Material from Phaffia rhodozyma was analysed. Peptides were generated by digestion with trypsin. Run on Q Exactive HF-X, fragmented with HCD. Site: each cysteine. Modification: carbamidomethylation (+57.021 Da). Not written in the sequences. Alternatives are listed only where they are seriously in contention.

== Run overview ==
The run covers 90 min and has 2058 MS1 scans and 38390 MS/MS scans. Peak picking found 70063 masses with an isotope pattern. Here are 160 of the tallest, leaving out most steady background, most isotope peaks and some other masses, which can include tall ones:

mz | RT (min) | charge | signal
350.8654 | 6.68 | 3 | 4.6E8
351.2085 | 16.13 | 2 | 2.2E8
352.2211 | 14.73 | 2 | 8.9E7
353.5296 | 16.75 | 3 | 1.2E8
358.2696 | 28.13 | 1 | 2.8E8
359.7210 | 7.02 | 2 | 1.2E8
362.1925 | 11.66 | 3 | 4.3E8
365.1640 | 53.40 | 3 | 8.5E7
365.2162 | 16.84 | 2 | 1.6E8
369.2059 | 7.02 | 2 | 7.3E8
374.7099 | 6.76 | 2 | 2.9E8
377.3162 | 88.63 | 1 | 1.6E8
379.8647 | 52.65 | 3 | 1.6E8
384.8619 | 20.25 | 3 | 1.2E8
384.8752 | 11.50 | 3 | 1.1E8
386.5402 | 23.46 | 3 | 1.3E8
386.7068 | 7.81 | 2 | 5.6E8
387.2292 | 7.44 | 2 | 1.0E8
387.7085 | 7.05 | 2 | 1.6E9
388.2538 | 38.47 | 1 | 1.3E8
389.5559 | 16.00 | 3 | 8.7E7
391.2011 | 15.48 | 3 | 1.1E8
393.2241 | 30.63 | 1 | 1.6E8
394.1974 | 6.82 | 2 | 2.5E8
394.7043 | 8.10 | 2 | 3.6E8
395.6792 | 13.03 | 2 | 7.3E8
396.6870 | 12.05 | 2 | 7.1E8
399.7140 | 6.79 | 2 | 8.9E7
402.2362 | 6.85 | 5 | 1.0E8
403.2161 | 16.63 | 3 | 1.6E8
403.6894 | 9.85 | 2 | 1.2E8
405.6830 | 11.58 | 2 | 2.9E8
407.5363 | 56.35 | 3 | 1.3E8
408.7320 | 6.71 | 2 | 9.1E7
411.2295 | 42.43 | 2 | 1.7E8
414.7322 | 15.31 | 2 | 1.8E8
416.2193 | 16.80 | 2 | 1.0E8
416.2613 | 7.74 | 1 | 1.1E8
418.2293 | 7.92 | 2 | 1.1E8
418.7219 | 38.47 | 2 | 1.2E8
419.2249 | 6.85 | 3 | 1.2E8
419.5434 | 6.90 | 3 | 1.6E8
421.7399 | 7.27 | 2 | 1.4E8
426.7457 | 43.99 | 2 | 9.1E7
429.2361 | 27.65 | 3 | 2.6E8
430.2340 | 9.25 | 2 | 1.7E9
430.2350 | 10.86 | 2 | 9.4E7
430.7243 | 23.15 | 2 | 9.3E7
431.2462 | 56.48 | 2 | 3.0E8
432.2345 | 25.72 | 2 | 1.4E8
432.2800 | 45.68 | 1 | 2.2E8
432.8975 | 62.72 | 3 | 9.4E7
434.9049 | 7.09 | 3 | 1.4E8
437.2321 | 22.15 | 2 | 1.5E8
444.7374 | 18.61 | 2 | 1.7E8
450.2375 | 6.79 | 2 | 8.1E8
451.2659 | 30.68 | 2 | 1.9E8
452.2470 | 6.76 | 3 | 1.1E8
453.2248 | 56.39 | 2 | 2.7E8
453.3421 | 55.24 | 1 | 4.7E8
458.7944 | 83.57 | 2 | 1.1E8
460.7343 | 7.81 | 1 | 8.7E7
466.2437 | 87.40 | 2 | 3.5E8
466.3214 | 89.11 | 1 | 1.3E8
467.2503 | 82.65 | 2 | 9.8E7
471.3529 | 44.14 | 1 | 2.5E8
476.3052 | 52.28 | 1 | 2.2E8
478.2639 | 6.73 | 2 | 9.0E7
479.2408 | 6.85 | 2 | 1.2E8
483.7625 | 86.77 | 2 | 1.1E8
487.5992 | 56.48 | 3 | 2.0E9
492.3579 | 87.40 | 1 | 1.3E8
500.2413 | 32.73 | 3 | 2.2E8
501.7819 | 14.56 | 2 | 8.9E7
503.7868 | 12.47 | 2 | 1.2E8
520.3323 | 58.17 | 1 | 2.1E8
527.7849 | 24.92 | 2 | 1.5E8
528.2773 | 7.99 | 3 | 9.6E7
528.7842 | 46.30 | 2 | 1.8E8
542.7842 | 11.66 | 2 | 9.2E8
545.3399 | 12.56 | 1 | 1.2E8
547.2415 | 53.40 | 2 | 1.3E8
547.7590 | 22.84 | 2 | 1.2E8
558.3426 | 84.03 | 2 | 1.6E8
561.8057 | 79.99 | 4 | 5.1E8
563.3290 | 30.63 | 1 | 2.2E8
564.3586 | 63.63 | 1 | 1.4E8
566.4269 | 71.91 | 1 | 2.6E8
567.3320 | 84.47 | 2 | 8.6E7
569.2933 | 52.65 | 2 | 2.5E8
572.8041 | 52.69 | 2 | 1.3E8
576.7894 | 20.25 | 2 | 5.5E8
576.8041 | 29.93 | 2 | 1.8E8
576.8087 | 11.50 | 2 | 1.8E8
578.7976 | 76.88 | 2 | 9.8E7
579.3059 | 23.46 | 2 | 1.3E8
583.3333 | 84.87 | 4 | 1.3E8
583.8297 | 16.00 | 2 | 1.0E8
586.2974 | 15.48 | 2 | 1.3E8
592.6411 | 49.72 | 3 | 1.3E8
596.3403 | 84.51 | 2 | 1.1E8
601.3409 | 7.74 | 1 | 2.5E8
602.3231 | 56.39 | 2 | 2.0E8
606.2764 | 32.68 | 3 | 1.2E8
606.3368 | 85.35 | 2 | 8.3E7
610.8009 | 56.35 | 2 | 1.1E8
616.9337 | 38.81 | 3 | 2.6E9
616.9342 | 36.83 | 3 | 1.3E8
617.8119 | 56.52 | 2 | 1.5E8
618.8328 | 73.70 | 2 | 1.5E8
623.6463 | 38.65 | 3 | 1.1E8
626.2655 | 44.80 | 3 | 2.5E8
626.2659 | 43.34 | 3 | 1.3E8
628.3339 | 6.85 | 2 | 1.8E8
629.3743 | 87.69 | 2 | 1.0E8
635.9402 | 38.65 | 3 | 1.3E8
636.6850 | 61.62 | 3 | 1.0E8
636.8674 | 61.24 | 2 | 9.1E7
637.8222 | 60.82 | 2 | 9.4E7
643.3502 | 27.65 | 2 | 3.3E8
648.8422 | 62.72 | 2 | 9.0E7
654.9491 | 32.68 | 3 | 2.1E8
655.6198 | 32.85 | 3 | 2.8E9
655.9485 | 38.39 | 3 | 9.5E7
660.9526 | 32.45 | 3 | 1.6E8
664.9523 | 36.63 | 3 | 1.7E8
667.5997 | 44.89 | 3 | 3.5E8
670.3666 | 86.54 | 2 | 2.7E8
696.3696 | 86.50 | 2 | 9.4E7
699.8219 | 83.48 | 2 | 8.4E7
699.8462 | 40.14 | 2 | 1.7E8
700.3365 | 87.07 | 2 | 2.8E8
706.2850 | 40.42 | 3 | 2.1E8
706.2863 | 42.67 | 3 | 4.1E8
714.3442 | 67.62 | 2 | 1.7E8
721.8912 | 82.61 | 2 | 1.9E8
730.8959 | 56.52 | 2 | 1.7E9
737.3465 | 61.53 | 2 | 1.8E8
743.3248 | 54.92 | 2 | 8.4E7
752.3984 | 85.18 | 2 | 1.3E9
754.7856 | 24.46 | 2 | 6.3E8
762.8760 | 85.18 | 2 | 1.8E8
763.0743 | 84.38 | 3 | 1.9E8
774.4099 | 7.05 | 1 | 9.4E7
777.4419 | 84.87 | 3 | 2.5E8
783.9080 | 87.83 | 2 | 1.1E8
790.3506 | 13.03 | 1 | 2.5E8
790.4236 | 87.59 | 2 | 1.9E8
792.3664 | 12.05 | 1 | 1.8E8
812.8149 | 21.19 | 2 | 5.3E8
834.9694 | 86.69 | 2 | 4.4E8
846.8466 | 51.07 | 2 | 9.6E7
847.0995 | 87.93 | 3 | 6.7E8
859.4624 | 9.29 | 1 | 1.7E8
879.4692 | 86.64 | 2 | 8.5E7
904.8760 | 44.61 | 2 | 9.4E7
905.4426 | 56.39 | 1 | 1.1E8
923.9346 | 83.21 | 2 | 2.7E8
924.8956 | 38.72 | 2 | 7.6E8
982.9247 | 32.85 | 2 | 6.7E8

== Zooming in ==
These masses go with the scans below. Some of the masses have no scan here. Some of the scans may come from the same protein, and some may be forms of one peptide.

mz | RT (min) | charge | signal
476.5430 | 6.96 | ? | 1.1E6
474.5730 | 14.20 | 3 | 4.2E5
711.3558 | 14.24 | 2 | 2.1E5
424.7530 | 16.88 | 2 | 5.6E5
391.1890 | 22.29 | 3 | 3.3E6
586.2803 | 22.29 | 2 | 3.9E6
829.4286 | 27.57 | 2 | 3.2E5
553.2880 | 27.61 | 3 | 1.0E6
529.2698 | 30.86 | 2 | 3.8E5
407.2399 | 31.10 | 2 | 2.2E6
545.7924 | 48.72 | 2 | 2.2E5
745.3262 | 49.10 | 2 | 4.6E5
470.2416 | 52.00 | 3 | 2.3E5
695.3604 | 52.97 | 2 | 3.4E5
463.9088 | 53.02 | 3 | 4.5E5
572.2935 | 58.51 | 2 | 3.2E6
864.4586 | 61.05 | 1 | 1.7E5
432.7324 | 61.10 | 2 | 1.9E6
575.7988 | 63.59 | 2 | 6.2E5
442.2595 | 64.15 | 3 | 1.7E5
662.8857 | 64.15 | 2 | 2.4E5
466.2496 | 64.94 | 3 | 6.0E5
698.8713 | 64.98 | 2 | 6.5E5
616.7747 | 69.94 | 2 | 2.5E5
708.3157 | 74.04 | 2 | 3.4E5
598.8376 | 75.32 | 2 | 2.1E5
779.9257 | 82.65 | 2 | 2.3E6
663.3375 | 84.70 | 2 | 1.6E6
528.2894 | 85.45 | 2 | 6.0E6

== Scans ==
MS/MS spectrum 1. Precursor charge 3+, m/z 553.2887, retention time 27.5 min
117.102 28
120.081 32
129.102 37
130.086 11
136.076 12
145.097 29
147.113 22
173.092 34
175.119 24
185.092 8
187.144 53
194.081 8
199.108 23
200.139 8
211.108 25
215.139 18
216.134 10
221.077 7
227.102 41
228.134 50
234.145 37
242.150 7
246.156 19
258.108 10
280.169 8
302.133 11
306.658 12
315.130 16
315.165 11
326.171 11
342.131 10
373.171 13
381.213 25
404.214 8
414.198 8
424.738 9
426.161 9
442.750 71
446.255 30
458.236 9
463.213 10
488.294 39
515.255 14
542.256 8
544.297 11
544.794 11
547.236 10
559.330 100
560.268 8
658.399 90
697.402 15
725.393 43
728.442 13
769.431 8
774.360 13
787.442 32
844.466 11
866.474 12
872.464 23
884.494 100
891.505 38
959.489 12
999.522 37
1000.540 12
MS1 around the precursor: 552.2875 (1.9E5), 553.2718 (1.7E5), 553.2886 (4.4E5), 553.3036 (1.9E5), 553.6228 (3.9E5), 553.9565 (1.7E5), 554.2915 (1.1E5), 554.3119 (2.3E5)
Fragment matches: 175.119 = y1+, 199.108 = int(PE-CO), 200.139 = a2+, 211.108 = b2-NH3+, 227.102 = int(PE), 228.134 = b2+, 246.156 = y2+, 280.169 = y4++, 315.165 = b3+, 326.171 = int(PEV), 342.131 = int(DPE), 373.171 = int(TGVD), 442.750 = y7++, 488.294 = y3+, 542.256 = b6-H2O+, 559.330 = y4+, 560.268 = b6+, 658.399 = y5+, 769.431 = y6-H2O+, 774.360 = b8+, 787.442 = y6+, 884.494 = y7+, 999.522 = y8+
Best hit: VQSSTGVDPEVAK(gg)AR
Chance of being right: 99%
From: arginine--tRNA ligase (A0A0F7SHG0, Phaffia rhodozyma)

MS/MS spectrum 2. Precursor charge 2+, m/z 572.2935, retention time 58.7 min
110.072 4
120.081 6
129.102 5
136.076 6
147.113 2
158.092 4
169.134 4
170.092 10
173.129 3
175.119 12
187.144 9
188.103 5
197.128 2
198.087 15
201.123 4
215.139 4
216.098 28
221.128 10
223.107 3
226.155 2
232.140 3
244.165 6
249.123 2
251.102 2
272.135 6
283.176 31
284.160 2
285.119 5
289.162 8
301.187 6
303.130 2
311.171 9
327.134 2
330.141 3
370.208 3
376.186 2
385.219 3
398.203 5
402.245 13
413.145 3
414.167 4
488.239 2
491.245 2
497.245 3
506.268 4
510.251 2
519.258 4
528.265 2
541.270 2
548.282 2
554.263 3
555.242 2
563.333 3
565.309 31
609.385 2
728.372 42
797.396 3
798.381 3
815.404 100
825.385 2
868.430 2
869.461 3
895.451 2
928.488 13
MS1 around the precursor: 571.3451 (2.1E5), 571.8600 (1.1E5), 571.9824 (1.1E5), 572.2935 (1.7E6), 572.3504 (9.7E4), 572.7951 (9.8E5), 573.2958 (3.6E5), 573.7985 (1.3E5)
Fragment matches: 136.076 = immonium Y, 158.092 = y1-NH3+, 173.129 = int(LS-CO), 175.119 = y1+, 187.144 = int(TL-CO), 188.103 = a3+, 197.128 = int(TL-H2O), 198.087 = b3-H2O+, 201.123 = int(LS), 215.139 = int(TL), 216.098 = b3+, 223.107 = int(SY-CO), 251.102 = int(SY), 272.135 = y2-NH3+, 289.162 = y2+, 311.171 = b4-H2O+, 327.134 = int(YY), 385.219 = y3-NH3+, 398.203 = b5-H2O+, 402.245 = y3+, 414.167 = int(SYY), 506.268 = y8-H2O++, 548.282 = y4-NH3+, 554.263 = int(YYIN), 565.309 = y4+, 728.372 = y5+, 797.396 = y6-H2O+, 798.381 = y6-NH3+, 815.404 = y6+, 928.488 = y7+
Best hit: GGTLSYYINR
Chance of being right: 99%
From: arginine--tRNA ligase (A0A0F7SHG0, Phaffia rhodozyma)

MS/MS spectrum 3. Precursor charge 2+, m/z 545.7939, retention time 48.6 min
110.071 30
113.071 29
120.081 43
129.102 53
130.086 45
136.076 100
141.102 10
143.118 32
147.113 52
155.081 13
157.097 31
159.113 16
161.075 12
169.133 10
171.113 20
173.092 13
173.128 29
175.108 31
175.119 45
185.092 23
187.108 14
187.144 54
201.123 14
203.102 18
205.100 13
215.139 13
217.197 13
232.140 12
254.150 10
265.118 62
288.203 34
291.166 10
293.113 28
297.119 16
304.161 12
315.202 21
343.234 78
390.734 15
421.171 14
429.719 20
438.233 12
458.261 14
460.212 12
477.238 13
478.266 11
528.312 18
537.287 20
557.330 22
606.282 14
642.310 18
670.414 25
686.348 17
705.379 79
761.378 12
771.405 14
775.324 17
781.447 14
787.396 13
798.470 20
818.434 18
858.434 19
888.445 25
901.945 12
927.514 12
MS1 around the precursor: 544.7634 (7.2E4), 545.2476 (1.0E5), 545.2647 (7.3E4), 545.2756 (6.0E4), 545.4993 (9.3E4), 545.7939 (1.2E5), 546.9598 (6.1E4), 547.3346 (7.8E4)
Fragment matches: 129.102 = y1-H2O+, 130.086 = y1-NH3+, 136.076 = immonium Y, 147.113 = y1+, 265.118 = a2+, 293.113 = b2+, 343.234 = y3+, 390.734 = y7-H2O++, 421.171 = b3+, 458.261 = y4+, 557.330 = y5+, 670.414 = y6+, 781.447 = y7-NH3+, 798.470 = y7+, 927.514 = y8+
Best hit: YEQIVDPVK
Chance of being right: 99%
From: arginine--tRNA ligase (A0A0F7SHG0, Phaffia rhodozyma)
Probable co-eluting peptide: TTTTFTFSGK, charge 2, m/z 545.78; its peaks: 203.102 = b2+, 291.166 = y3+, 438.233 = y4+, 686.348 = y6+, 787.396 = y7+, 888.445 = y8+

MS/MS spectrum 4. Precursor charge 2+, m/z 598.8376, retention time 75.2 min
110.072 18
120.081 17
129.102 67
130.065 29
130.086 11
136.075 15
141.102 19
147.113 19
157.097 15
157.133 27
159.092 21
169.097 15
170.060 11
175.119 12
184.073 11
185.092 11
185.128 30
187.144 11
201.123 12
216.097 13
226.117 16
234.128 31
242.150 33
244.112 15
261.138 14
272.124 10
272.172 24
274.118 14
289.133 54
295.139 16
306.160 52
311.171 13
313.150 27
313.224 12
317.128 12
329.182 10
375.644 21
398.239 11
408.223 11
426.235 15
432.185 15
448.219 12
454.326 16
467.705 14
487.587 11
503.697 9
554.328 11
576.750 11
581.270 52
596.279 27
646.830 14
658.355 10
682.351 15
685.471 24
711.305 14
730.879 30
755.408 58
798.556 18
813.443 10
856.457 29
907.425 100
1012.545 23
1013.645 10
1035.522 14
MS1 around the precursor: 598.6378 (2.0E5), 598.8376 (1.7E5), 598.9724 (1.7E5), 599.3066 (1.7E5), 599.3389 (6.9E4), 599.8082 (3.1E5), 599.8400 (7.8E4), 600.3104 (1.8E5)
Fragment matches: 129.102 = y1-H2O+, 130.086 = y1-NH3+, 147.113 = y1+, 157.133 = a2+, 159.092 = immonium W, 185.128 = b2+, 242.150 = b3+, 329.182 = int(AGVT), 448.219 = y3+, 658.355 = y5+, 755.408 = y6+, 856.457 = y7+, 1012.545 = y9+
Best hit: IAGVTPPIWDK
Chance of being right: 99%
From: H/ACA ribonucleoprotein complex subunit CBF5 (A0A0F7SG67, Phaffia rhodozyma)
Probable co-eluting peptide: WFPAGSLKPVDYNSGR, charge 3, m/z 598.64; its peaks: 175.119 = y1+, 596.279 = y5+, 711.305 = y6+, 907.425 = y8+, 1035.522 = y9+

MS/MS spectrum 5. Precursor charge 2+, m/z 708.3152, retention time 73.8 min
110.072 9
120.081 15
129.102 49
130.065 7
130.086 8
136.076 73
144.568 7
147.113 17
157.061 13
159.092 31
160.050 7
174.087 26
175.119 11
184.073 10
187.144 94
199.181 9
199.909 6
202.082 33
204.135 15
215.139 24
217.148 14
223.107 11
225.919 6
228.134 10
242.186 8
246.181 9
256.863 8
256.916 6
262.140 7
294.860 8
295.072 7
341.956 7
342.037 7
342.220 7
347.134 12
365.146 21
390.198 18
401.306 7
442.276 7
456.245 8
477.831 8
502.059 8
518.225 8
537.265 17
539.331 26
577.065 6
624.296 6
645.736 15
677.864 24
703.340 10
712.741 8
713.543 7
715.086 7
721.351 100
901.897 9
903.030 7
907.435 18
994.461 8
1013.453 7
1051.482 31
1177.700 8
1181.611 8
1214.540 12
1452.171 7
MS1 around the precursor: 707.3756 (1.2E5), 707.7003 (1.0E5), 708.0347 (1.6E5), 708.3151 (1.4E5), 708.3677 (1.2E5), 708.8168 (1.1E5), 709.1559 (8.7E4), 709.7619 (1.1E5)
Fragment matches: 120.081 = immonium F, 129.102 = y1-H2O+, 130.086 = y1-NH3+, 136.076 = immonium Y, 147.113 = y1+, 159.092 = immonium W, 174.087 = a2+, 184.073 = b2-H2O+, 202.082 = b2+, 204.135 = y2+, 347.134 = b3-H2O+, 365.146 = b3+, 390.198 = y4+, 518.225 = int(PSFGE), 537.265 = y5+, 624.296 = y6+, 703.340 = y7-H2O+, 721.351 = y7+, 907.435 = y8+, 994.461 = y9+, 1051.482 = y10+, 1214.540 = y11+
Best hit: NSYGSWPSFGEGK
Chance of being right: 99%
From: arginine--tRNA ligase (A0A0F7SHG0, Phaffia rhodozyma)

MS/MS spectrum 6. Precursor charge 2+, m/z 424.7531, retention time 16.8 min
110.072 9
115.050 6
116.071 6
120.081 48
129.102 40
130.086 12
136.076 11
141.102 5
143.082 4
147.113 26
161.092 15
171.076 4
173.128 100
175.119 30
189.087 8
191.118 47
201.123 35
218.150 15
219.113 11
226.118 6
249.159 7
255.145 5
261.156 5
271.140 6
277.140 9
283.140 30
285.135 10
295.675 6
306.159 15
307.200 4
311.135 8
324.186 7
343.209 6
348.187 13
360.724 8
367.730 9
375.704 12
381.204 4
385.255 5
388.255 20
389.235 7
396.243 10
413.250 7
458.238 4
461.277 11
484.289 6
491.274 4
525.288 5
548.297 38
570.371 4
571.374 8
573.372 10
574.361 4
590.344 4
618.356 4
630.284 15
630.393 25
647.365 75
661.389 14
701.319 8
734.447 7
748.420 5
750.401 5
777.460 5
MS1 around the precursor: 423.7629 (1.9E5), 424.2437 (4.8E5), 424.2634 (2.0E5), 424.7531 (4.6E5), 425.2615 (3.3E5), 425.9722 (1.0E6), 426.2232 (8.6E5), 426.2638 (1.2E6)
Fragment matches: 120.081 = immonium F, 129.102 = y1-H2O+, 130.086 = y1-NH3+, 147.113 = y1+, 191.118 = a2+, 201.123 = y2-NH3+, 218.150 = y2+, 219.113 = b2+, 388.255 = y4+, 389.235 = y6++, 413.250 = int(K(gg)GI), 484.289 = int(K(gg)GIA), 630.393 = y5+, 777.460 = y6+
Best hit: AFK(gg)GIAK
Chance of being right: 99%
From: RNA polymerase II, subunit POLR2C/RPB3 (A0A0F7SS01, Phaffia rhodozyma)

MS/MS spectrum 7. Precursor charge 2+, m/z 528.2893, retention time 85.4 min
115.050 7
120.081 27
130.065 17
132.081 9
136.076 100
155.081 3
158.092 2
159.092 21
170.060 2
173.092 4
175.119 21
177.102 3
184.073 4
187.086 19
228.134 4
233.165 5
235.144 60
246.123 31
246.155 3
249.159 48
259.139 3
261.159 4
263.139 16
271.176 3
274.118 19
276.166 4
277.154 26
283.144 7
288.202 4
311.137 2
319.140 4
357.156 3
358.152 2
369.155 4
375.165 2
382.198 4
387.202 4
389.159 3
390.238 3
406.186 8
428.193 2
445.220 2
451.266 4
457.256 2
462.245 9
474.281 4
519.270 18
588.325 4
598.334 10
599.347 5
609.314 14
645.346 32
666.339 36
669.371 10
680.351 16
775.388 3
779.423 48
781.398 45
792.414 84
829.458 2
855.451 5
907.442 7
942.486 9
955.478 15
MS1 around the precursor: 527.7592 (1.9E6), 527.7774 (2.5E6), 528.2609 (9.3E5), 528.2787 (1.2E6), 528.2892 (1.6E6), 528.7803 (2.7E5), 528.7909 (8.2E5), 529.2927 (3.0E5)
Fragment matches: 120.081 = immonium F, 136.076 = immonium Y, 158.092 = y1-NH3+, 175.119 = y1+, 233.165 = int(LF-CO), 246.155 = y2+, 249.159 = a2+, 261.159 = int(LF), 277.154 = b2+, 389.159 = y3-NH3+, 390.238 = b3+, 406.186 = y3+, 519.270 = y4+, 666.339 = y5+, 779.423 = y6+, 792.414 = b6-H2O+, 942.486 = y7+
Best hit: LYLFLCAR
Chance of being right: 99%
From: arginine--tRNA ligase (A0A0F7SHG0, Phaffia rhodozyma)
Probable co-eluting peptide: SWTAFWTR, charge 2, m/z 527.76; its peaks: 274.118 = b2+, 276.166 = y2+, 375.165 = b3+, 462.245 = y3+, 609.314 = y4+, 680.351 = y5+, 781.398 = y6+

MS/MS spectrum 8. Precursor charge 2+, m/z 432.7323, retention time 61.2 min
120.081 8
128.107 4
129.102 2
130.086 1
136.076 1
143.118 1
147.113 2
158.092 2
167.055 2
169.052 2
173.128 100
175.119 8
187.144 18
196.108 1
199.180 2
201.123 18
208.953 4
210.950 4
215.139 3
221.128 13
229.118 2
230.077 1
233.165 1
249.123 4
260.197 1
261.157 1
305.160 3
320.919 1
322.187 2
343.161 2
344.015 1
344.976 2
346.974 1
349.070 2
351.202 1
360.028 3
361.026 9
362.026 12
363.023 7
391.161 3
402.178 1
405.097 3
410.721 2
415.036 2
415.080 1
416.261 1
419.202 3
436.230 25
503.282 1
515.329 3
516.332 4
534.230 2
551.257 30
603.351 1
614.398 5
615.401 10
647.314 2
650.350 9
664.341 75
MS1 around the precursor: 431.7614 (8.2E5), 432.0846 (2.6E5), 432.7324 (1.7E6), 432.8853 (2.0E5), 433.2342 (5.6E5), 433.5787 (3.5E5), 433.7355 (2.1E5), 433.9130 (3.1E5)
Fragment matches: 120.081 = immonium F, 158.092 = y1-NH3+, 173.128 = a2+, 175.119 = y1+, 201.123 = b2+, 229.118 = int(ID), 230.077 = int(DN), 305.160 = y2-NH3+, 322.187 = y2+, 343.161 = int(IDN), 419.202 = y3-NH3+, 436.230 = y3+, 534.230 = y4-NH3+, 551.257 = y4+, 647.314 = y5-NH3+, 664.341 = y5+
Best hit: SIIDNFR
Chance of being right: 95%
From: arginine--tRNA ligase (A0A0F7SHG0, Phaffia rhodozyma)

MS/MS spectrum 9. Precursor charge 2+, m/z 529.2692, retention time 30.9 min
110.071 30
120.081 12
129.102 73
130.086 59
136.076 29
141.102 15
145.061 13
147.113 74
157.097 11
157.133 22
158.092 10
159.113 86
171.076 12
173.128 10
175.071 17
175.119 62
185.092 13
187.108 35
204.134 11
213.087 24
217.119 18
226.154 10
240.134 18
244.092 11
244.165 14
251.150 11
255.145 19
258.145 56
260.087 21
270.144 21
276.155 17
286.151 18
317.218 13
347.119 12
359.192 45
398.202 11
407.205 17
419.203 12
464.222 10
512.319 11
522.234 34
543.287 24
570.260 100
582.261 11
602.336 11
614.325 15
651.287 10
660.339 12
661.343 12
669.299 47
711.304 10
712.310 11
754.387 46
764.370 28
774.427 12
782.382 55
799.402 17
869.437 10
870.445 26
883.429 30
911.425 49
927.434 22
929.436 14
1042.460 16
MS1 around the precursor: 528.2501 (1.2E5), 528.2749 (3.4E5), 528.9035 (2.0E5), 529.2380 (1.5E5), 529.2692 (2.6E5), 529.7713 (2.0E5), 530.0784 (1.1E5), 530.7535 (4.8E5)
Fragment matches: 120.081 = immonium F, 129.102 = y1-H2O+, 130.086 = y1-NH3+, 136.076 = immonium Y, 147.113 = y1+, 258.145 = y2-H2O+, 276.155 = y2+, 419.203 = b3+, 522.234 = int(RDYS), 582.261 = b4+, 651.287 = b5-H2O+, 669.299 = b5+, 754.387 = a6+, 764.370 = b6-H2O+, 782.382 = b6+, 883.429 = a7+, 911.425 = b7+
Best hit: FRDYSIEK
Chance of being right: 85%
From: arginine--tRNA ligase (A0A0F7SHG0, Phaffia rhodozyma)

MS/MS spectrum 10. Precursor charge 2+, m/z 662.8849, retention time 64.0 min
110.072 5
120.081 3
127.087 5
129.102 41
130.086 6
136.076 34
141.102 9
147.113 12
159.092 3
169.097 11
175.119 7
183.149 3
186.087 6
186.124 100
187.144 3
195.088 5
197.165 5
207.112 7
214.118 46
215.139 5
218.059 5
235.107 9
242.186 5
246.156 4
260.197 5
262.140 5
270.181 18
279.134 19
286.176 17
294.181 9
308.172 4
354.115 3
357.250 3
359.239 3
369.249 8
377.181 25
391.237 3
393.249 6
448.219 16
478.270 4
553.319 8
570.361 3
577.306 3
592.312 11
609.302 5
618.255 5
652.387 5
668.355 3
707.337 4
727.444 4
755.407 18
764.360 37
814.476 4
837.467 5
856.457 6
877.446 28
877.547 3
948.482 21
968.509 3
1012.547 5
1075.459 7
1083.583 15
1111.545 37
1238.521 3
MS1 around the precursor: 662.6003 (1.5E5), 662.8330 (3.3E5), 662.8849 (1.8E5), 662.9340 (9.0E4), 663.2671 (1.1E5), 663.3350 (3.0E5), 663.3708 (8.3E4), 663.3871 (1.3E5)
Compared with scan 4, the neutral mass is about 128.09 Da heavier. The peaks in common include that scan's y1+, y3+, y6+, y7+ and y9+.
Fragment matches: 129.102 = y1-H2O+, 130.086 = y1-NH3+, 147.113 = y1+, 159.092 = immonium W, 242.186 = b2+, 262.140 = y2+, 448.219 = y3+, 478.270 = y8++, 570.361 = b6+, 755.407 = y6+, 856.457 = y7+, 877.547 = b9+, 1012.547 = y9+, 1083.583 = y10+
Best hit: KIAGVTPPIWDK
Chance of being right: 90%
From: H/ACA ribonucleoprotein complex subunit CBF5 (A0A0F7SG67, Phaffia rhodozyma)
Probable co-eluting peptide: NVYAIGDNSMIK, charge 2, m/z 662.83; its peaks: 214.118 = b2+, 260.197 = y2+, 377.181 = b3+, 391.237 = y3+, 592.312 = y5+, 707.337 = y6+, 764.360 = y7+, 877.446 = y8+, 948.482 = y9+, 1111.545 = y10+

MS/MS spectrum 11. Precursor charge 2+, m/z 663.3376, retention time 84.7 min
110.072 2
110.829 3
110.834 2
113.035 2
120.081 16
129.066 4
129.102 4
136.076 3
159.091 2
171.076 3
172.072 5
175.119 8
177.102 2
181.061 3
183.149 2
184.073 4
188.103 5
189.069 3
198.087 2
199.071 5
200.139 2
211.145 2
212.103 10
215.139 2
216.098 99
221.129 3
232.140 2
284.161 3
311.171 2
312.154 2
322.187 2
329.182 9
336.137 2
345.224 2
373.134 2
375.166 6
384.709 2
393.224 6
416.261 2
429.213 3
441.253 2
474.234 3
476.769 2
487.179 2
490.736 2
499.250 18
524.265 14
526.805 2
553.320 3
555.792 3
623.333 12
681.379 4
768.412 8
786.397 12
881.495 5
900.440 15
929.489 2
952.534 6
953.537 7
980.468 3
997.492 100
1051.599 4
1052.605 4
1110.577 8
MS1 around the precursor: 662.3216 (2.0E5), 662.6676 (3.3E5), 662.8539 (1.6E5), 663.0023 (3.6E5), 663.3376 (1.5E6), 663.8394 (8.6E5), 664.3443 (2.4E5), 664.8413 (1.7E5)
Fragment matches: 120.081 = immonium F, 136.076 = immonium Y, 175.119 = y1+, 183.149 = int(LP-CO), 188.103 = a2+, 198.087 = b2-H2O+, 199.071 = b2-NH3+, 211.145 = int(LP), 212.103 = int(PN), 216.098 = b2+, 311.171 = b3-H2O+, 312.154 = b3-NH3+, 322.187 = y2+, 329.182 = b3+, 375.166 = int(PNY), 393.224 = y3+, 474.234 = int(PNYV), 490.736 = y8-NH3++, 499.250 = y8++, 524.265 = y4+, 555.792 = y9++, 623.333 = y5+, 786.397 = y6+, 900.440 = y7+, 980.468 = y8-NH3+, 997.492 = y8+, 1110.577 = y9+
Best hit: TNLPNYVMAFR
Chance of being right: 99%
From: Fad nad-binding domain-containing protein (A0A0F7SRQ1, Phaffia rhodozyma)

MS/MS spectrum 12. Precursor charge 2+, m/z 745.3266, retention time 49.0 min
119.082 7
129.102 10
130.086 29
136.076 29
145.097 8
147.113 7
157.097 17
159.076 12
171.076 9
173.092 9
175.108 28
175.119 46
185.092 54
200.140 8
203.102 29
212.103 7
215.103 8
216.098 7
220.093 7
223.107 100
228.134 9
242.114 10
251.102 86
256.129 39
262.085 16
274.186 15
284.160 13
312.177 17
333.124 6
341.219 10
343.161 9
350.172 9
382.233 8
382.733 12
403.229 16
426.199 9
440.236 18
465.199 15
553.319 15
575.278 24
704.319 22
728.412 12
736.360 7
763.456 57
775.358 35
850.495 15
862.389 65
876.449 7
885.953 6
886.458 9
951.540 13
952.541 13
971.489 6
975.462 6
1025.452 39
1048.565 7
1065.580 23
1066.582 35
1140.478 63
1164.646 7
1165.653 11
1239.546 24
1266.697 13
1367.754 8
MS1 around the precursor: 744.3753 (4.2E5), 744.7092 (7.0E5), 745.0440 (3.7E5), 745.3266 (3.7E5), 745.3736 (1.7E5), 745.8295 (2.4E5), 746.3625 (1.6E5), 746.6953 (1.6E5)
Fragment matches: 136.076 = immonium Y, 159.076 = int(SA), 175.119 = y1+, 215.103 = int(VD), 223.107 = a2+, 251.102 = b2+, 274.186 = y2+, 350.172 = b3+, 403.229 = y3+, 465.199 = b4+, 575.278 = y5+, 704.319 = y6+, 775.358 = y7+, 862.389 = y8+, 1025.452 = y9+, 1140.478 = y10+, 1239.546 = y11+
Best hit: SYVDYSAEGDEVR
Chance of being right: 99%
From: H/ACA ribonucleoprotein complex subunit CBF5 (A0A0F7SG67, Phaffia rhodozyma)
Probable co-eluting peptide: TTASTAGM(ox)QTTVNTSPLLQHR, charge 3, m/z 744.37; its peaks: 203.102 = b2+, 312.177 = y2+, 440.236 = y3+, 553.319 = y4+, 763.456 = y6+, 951.540 = y8+, 1065.580 = y9+, 1164.646 = y10+

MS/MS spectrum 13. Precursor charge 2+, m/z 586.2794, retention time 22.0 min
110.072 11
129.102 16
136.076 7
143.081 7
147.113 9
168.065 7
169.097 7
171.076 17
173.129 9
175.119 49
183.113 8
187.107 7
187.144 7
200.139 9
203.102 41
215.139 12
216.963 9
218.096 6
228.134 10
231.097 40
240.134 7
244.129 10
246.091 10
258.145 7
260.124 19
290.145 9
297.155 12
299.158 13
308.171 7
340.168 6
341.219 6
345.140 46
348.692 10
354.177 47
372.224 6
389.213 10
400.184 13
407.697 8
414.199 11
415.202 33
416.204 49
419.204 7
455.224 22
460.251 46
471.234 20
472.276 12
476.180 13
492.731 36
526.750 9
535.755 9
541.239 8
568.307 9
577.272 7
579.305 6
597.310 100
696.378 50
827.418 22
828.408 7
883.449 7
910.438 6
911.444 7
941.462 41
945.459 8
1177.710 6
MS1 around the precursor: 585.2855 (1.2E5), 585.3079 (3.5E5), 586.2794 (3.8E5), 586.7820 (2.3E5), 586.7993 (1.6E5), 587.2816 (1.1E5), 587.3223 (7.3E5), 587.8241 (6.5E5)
Fragment matches: 110.072 = immonium H, 175.119 = y1+, 203.102 = a2+, 218.096 = int(NM-CO), 231.097 = b2+, 246.091 = int(NM), 290.145 = y2+, 299.158 = y5++, 308.171 = int(VHA), 345.140 = b3+, 348.692 = y6++, 389.213 = y3+, 460.251 = y4+, 471.234 = y8++, 476.180 = b4+, 526.750 = y9-H2O++, 535.755 = y9++, 577.272 = precursor-H2O++, 579.305 = y5-H2O+, 597.310 = y5+, 696.378 = y6+, 827.418 = y7+, 941.462 = y8+
Best hit: TENMVHAVDR
Chance of being right: 99%
From: arginine--tRNA ligase (A0A0F7SHG0, Phaffia rhodozyma)

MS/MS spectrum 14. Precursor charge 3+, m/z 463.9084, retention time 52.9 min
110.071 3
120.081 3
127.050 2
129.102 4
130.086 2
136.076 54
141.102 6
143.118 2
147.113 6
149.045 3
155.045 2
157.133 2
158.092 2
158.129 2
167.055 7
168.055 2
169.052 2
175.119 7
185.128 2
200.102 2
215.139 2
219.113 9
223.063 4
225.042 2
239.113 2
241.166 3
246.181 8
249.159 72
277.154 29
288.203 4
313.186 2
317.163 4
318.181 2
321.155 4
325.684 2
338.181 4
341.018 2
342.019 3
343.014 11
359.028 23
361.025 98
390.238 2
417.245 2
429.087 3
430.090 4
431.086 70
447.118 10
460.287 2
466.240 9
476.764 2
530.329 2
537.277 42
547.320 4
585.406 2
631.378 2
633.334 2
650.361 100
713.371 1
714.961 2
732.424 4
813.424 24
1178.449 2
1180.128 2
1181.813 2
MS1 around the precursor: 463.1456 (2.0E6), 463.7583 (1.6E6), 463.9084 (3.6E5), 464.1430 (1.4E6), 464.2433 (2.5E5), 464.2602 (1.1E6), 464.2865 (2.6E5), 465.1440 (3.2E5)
Fragment matches: 110.071 = immonium H, 120.081 = immonium F, 155.045 = b2-NH3+, 158.092 = y1-NH3+, 175.119 = y1+, 288.203 = y2+, 417.245 = y3+, 476.764 = y8-H2O++, 530.329 = y4+, 631.378 = y5+, 732.424 = y6+
Best hit: GNTFTHTTLELR
Chance of being right: 90%
From: Uncharacterized protein (A0A0F7SPF3, Phaffia rhodozyma)
Probable co-eluting peptide: LYLAQYR, charge 2, m/z 463.76; its peaks: 277.154 = b2+, 338.181 = y2+, 390.238 = b3+, 466.240 = y3+, 537.277 = y4+, 650.361 = y5+, 813.424 = y6+

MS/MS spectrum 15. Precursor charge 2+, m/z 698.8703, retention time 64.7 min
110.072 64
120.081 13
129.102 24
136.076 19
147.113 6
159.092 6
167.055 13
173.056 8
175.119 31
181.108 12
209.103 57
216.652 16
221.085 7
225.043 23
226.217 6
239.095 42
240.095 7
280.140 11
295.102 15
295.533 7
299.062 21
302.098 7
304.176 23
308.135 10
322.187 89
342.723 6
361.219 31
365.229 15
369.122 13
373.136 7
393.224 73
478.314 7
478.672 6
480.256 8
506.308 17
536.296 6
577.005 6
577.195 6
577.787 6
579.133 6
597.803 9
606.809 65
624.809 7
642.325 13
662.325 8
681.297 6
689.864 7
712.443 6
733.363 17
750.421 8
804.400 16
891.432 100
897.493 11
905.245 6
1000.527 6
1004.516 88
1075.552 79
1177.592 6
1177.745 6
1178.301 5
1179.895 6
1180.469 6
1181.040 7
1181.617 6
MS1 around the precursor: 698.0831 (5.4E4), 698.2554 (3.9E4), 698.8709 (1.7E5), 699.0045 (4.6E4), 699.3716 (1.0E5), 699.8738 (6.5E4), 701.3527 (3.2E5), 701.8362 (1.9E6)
Fragment matches: 110.072 = immonium H, 159.092 = immonium W, 175.119 = y1+, 181.108 = int(AH-CO), 209.103 = int(AH), 280.140 = int(AHA), 304.176 = b3-H2O+, 322.187 = b3+, 361.219 = y3+, 365.229 = a4+, 393.224 = b4+, 478.314 = a5+, 506.308 = b5+, 597.803 = y11-H2O++, 606.809 = y11++, 642.325 = y12++, 662.325 = y5+, 689.864 = precursor-H2O++, 733.363 = y6+, 804.400 = y7+, 891.432 = y8+, 1004.516 = y9+, 1075.552 = y10+
Best hit: LAHAISAAWDSVR
Chance of being right: 99%
From: arginine--tRNA ligase (A0A0F7SHG0, Phaffia rhodozyma)

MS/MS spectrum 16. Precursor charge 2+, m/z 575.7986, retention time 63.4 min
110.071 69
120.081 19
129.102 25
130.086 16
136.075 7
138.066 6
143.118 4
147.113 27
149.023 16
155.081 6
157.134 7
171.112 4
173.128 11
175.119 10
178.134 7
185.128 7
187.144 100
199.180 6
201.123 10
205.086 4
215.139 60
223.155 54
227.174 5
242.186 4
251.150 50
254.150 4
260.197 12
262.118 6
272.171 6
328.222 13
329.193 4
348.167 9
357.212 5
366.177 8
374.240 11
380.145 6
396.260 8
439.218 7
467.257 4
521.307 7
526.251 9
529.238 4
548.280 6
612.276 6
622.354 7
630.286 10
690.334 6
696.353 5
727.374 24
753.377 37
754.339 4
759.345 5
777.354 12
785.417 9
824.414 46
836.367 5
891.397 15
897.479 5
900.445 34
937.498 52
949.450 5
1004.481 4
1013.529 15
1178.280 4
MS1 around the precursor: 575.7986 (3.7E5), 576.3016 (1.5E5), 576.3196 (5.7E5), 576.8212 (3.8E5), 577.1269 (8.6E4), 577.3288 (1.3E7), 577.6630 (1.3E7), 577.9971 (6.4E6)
Fragment matches: 110.071 = immonium H, 120.081 = immonium F, 129.102 = y1-H2O+, 130.086 = y1-NH3+, 136.075 = immonium Y, 147.113 = y1+, 223.155 = a2+, 242.186 = y2-H2O+, 251.150 = b2+, 260.197 = y2+, 262.118 = int(FN), 348.167 = b3-H2O+, 357.212 = y3-NH3+, 366.177 = b3+, 374.240 = y3+, 380.145 = int(DYT), 521.307 = y4+, 529.238 = b4+, 612.276 = b5-H2O+, 622.354 = y5+, 630.286 = b5+, 759.345 = b6-H2O+, 777.354 = b6+, 785.417 = y6+, 891.397 = b7+, 900.445 = y7+, 1004.481 = b8+, 1013.529 = y8+
Best hit: HLDYTFNLK
Chance of being right: 99%
From: arginine--tRNA ligase (A0A0F7SHG0, Phaffia rhodozyma)

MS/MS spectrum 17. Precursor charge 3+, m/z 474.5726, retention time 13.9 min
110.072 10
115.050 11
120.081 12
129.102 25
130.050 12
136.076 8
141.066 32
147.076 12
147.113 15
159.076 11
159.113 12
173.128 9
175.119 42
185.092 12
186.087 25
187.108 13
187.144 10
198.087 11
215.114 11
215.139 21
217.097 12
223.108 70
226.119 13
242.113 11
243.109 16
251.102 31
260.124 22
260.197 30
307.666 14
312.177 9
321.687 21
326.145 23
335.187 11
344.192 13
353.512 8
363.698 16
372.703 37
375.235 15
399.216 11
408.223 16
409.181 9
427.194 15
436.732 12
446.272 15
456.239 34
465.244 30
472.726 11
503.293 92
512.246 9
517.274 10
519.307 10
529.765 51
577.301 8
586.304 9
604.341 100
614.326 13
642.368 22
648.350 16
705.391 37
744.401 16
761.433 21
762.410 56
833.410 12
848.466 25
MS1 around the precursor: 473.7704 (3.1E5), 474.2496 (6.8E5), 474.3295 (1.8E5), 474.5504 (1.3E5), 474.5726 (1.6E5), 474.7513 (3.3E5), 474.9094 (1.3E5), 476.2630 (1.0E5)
Fragment matches: 110.072 = immonium H, 136.076 = immonium Y, 175.119 = y1+, 223.108 = a2+, 251.102 = b2+, 312.177 = y2+, 353.512 = y8+++, 472.726 = y7-NH3++, 529.765 = y8++, 586.304 = y9++, 833.410 = y6+
Best hit: SYLPQQQQHHR
Chance of being right: 99%
From: RING-type E3 ubiquitin transferase (A0A0F7SQK2, Phaffia rhodozyma)

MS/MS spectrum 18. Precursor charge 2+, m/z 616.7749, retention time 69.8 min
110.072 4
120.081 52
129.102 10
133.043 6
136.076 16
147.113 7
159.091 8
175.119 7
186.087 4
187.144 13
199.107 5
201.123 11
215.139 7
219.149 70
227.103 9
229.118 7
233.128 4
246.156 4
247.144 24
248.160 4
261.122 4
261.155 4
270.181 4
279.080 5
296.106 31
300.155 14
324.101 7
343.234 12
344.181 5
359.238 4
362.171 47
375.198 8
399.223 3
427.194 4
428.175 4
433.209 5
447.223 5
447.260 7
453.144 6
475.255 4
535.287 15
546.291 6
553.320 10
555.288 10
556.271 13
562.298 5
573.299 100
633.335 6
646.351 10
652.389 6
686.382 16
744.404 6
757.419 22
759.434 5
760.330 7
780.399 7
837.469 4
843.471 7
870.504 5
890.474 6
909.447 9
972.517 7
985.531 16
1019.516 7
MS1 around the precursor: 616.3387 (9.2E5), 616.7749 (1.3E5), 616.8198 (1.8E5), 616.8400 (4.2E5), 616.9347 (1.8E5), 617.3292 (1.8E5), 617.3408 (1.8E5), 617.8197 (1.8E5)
Fragment matches: 120.081 = immonium F, 129.102 = y1-H2O+, 133.043 = a1+, 136.076 = immonium Y, 147.113 = y1+, 159.091 = immonium W, 248.160 = y2+, 296.106 = a2+, 324.101 = b2+, 453.144 = b3+, 562.298 = y4+, 633.335 = y5+, 780.399 = y6+, 909.447 = y7+
Best hit: CYEFAWQTK
Chance of being right: 99%
From: Uncharacterized protein (A0A0F7SPF3, Phaffia rhodozyma)
Probable co-eluting peptide: FVDIAIPTNNK, charge 2, m/z 616.34; its peaks: 247.144 = b2+, 261.155 = y2+, 362.171 = b3+, 375.198 = y3+, 475.255 = b4+, 546.291 = b5+, 573.299 = y5+, 686.382 = y6+, 757.419 = y7+, 870.504 = y8+, 985.531 = y9+

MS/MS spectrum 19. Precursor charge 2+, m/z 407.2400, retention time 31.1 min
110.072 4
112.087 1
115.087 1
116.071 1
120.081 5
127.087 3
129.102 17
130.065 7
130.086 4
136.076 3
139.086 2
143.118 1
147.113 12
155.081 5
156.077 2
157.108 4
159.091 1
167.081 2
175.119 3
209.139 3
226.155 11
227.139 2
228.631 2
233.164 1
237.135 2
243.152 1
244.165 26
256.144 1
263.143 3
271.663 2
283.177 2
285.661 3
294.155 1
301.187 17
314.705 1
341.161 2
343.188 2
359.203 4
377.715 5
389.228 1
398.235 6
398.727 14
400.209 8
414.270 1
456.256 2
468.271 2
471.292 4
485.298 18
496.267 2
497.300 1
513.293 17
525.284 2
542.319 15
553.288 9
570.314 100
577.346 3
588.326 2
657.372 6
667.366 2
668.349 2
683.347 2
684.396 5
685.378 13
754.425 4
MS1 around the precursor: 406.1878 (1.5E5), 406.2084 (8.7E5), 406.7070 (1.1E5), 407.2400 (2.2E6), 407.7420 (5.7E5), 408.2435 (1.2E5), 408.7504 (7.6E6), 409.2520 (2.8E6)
Fragment matches: 112.087 = immonium R-NH3, 127.087 = int(GP-CO), 129.102 = y1-H2O+, 130.086 = y1-NH3+, 147.113 = y1+, 155.081 = int(GP), 159.091 = immonium W, 226.155 = y2-H2O+, 227.139 = y2-NH3+, 244.165 = y2+, 283.177 = y3-H2O+, 285.661 = b5++, 301.187 = y3+, 343.188 = b2+, 398.235 = precursor-H2O++, 398.727 = precursor-NH3++, 400.209 = b3+, 414.270 = y4+, 471.292 = y5+, 485.298 = a4+, 496.267 = b4-NH3+, 513.293 = b4+, 542.319 = a5+, 553.288 = b5-NH3+, 570.314 = b5+, 657.372 = y6+, 667.366 = b6+
Best hit: RWGLGPK
Chance of being right: 99%
From: H/ACA ribonucleoprotein complex subunit CBF5 (A0A0F7SG67, Phaffia rhodozyma)

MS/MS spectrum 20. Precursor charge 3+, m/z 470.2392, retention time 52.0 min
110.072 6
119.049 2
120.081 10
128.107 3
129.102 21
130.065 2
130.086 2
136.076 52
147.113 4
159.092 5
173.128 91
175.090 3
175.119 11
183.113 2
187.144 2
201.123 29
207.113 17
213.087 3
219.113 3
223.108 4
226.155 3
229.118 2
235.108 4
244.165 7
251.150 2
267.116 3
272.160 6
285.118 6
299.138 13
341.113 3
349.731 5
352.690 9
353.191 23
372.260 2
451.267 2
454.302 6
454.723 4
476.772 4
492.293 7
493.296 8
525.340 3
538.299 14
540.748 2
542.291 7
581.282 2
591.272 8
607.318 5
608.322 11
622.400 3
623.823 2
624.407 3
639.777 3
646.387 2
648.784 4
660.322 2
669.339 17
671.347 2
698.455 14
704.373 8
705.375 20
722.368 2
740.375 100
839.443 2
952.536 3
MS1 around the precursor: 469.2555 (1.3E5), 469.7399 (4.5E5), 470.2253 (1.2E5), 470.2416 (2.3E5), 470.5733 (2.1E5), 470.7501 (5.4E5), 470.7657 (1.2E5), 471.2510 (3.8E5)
Fragment matches: -
Best hit: unknown

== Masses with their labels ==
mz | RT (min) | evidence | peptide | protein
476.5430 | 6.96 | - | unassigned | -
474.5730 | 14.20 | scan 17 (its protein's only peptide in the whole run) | SYLPQQQQHHR | RING-type E3 ubiquitin transferase (A0A0F7SQK2) (rests on one peptide)
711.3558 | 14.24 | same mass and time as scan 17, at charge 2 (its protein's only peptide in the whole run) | SYLPQQQQHHR | RING-type E3 ubiquitin transferase (A0A0F7SQK2) (rests on one peptide)
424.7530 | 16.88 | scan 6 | AFK(gg)GIAK | RNA polymerase II, subunit POLR2C/RPB3 (A0A0F7SS01)
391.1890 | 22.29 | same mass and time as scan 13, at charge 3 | TENMVHAVDR | arginine--tRNA ligase (A0A0F7SHG0)
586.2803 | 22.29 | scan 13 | TENMVHAVDR | arginine--tRNA ligase (A0A0F7SHG0)
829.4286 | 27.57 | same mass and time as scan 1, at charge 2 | VQSSTGVDPEVAK(gg)AR | arginine--tRNA ligase (A0A0F7SHG0)
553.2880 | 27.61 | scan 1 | VQSSTGVDPEVAK(gg)AR | arginine--tRNA ligase (A0A0F7SHG0)
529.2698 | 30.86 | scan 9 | FRDYSIEK | arginine--tRNA ligase (A0A0F7SHG0)
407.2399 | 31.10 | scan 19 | RWGLGPK | H/ACA ribonucleoprotein complex subunit CBF5 (A0A0F7SG67)
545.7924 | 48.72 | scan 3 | YEQIVDPVK | arginine--tRNA ligase (A0A0F7SHG0)
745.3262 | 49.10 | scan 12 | SYVDYSAEGDEVR | H/ACA ribonucleoprotein complex subunit CBF5 (A0A0F7SG67)
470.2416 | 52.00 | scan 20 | unassigned | -
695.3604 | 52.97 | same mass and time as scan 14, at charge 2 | GNTFTHTTLELR | Uncharacterized protein (A0A0F7SPF3)
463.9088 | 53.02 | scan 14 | GNTFTHTTLELR | Uncharacterized protein (A0A0F7SPF3)
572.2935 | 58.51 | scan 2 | GGTLSYYINR | arginine--tRNA ligase (A0A0F7SHG0)
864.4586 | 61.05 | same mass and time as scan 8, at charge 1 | SIIDNFR | arginine--tRNA ligase (A0A0F7SHG0)
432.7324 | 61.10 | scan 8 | SIIDNFR | arginine--tRNA ligase (A0A0F7SHG0)
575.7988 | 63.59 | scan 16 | HLDYTFNLK | arginine--tRNA ligase (A0A0F7SHG0)
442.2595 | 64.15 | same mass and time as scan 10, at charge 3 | KIAGVTPPIWDK | H/ACA ribonucleoprotein complex subunit CBF5 (A0A0F7SG67)
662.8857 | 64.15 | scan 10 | KIAGVTPPIWDK | H/ACA ribonucleoprotein complex subunit CBF5 (A0A0F7SG67)
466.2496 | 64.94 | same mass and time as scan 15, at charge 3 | LAHAISAAWDSVR | arginine--tRNA ligase (A0A0F7SHG0)
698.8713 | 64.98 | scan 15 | LAHAISAAWDSVR | arginine--tRNA ligase (A0A0F7SHG0)
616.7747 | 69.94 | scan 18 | CYEFAWQTK | Uncharacterized protein (A0A0F7SPF3)
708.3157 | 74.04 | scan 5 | NSYGSWPSFGEGK | arginine--tRNA ligase (A0A0F7SHG0)
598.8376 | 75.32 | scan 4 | IAGVTPPIWDK | H/ACA ribonucleoprotein complex subunit CBF5 (A0A0F7SG67)
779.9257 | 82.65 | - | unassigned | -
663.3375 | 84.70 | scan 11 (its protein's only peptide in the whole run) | TNLPNYVMAFR | Fad nad-binding domain-containing protein (A0A0F7SRQ1) (rests on one peptide)
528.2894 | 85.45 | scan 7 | LYLFLCAR | arginine--tRNA ligase (A0A0F7SHG0)

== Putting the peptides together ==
- Scans 1, 2, 3, 5, 7, 8, 9, 13, 15 and 16: 10 peptides of arginine--tRNA ligase (A0A0F7SHG0, Phaffia rhodozyma). These scans cover residues 31-37, 107-116, 143-155, 279-286, 309-318, 450-458, 478-486 and 568-603 of its 621 residues.
- Scans 4, 10, 12 and 19: 4 peptides of H/ACA ribonucleoprotein complex subunit CBF5 (A0A0F7SG67, Phaffia rhodozyma). These scans cover residues 362-368 and 387-411 of its 478 residues.
- Scans 14 and 18: 2 peptides of Uncharacterized protein (A0A0F7SPF3, Phaffia rhodozyma). These scans cover residues 52-72 of its 120 residues.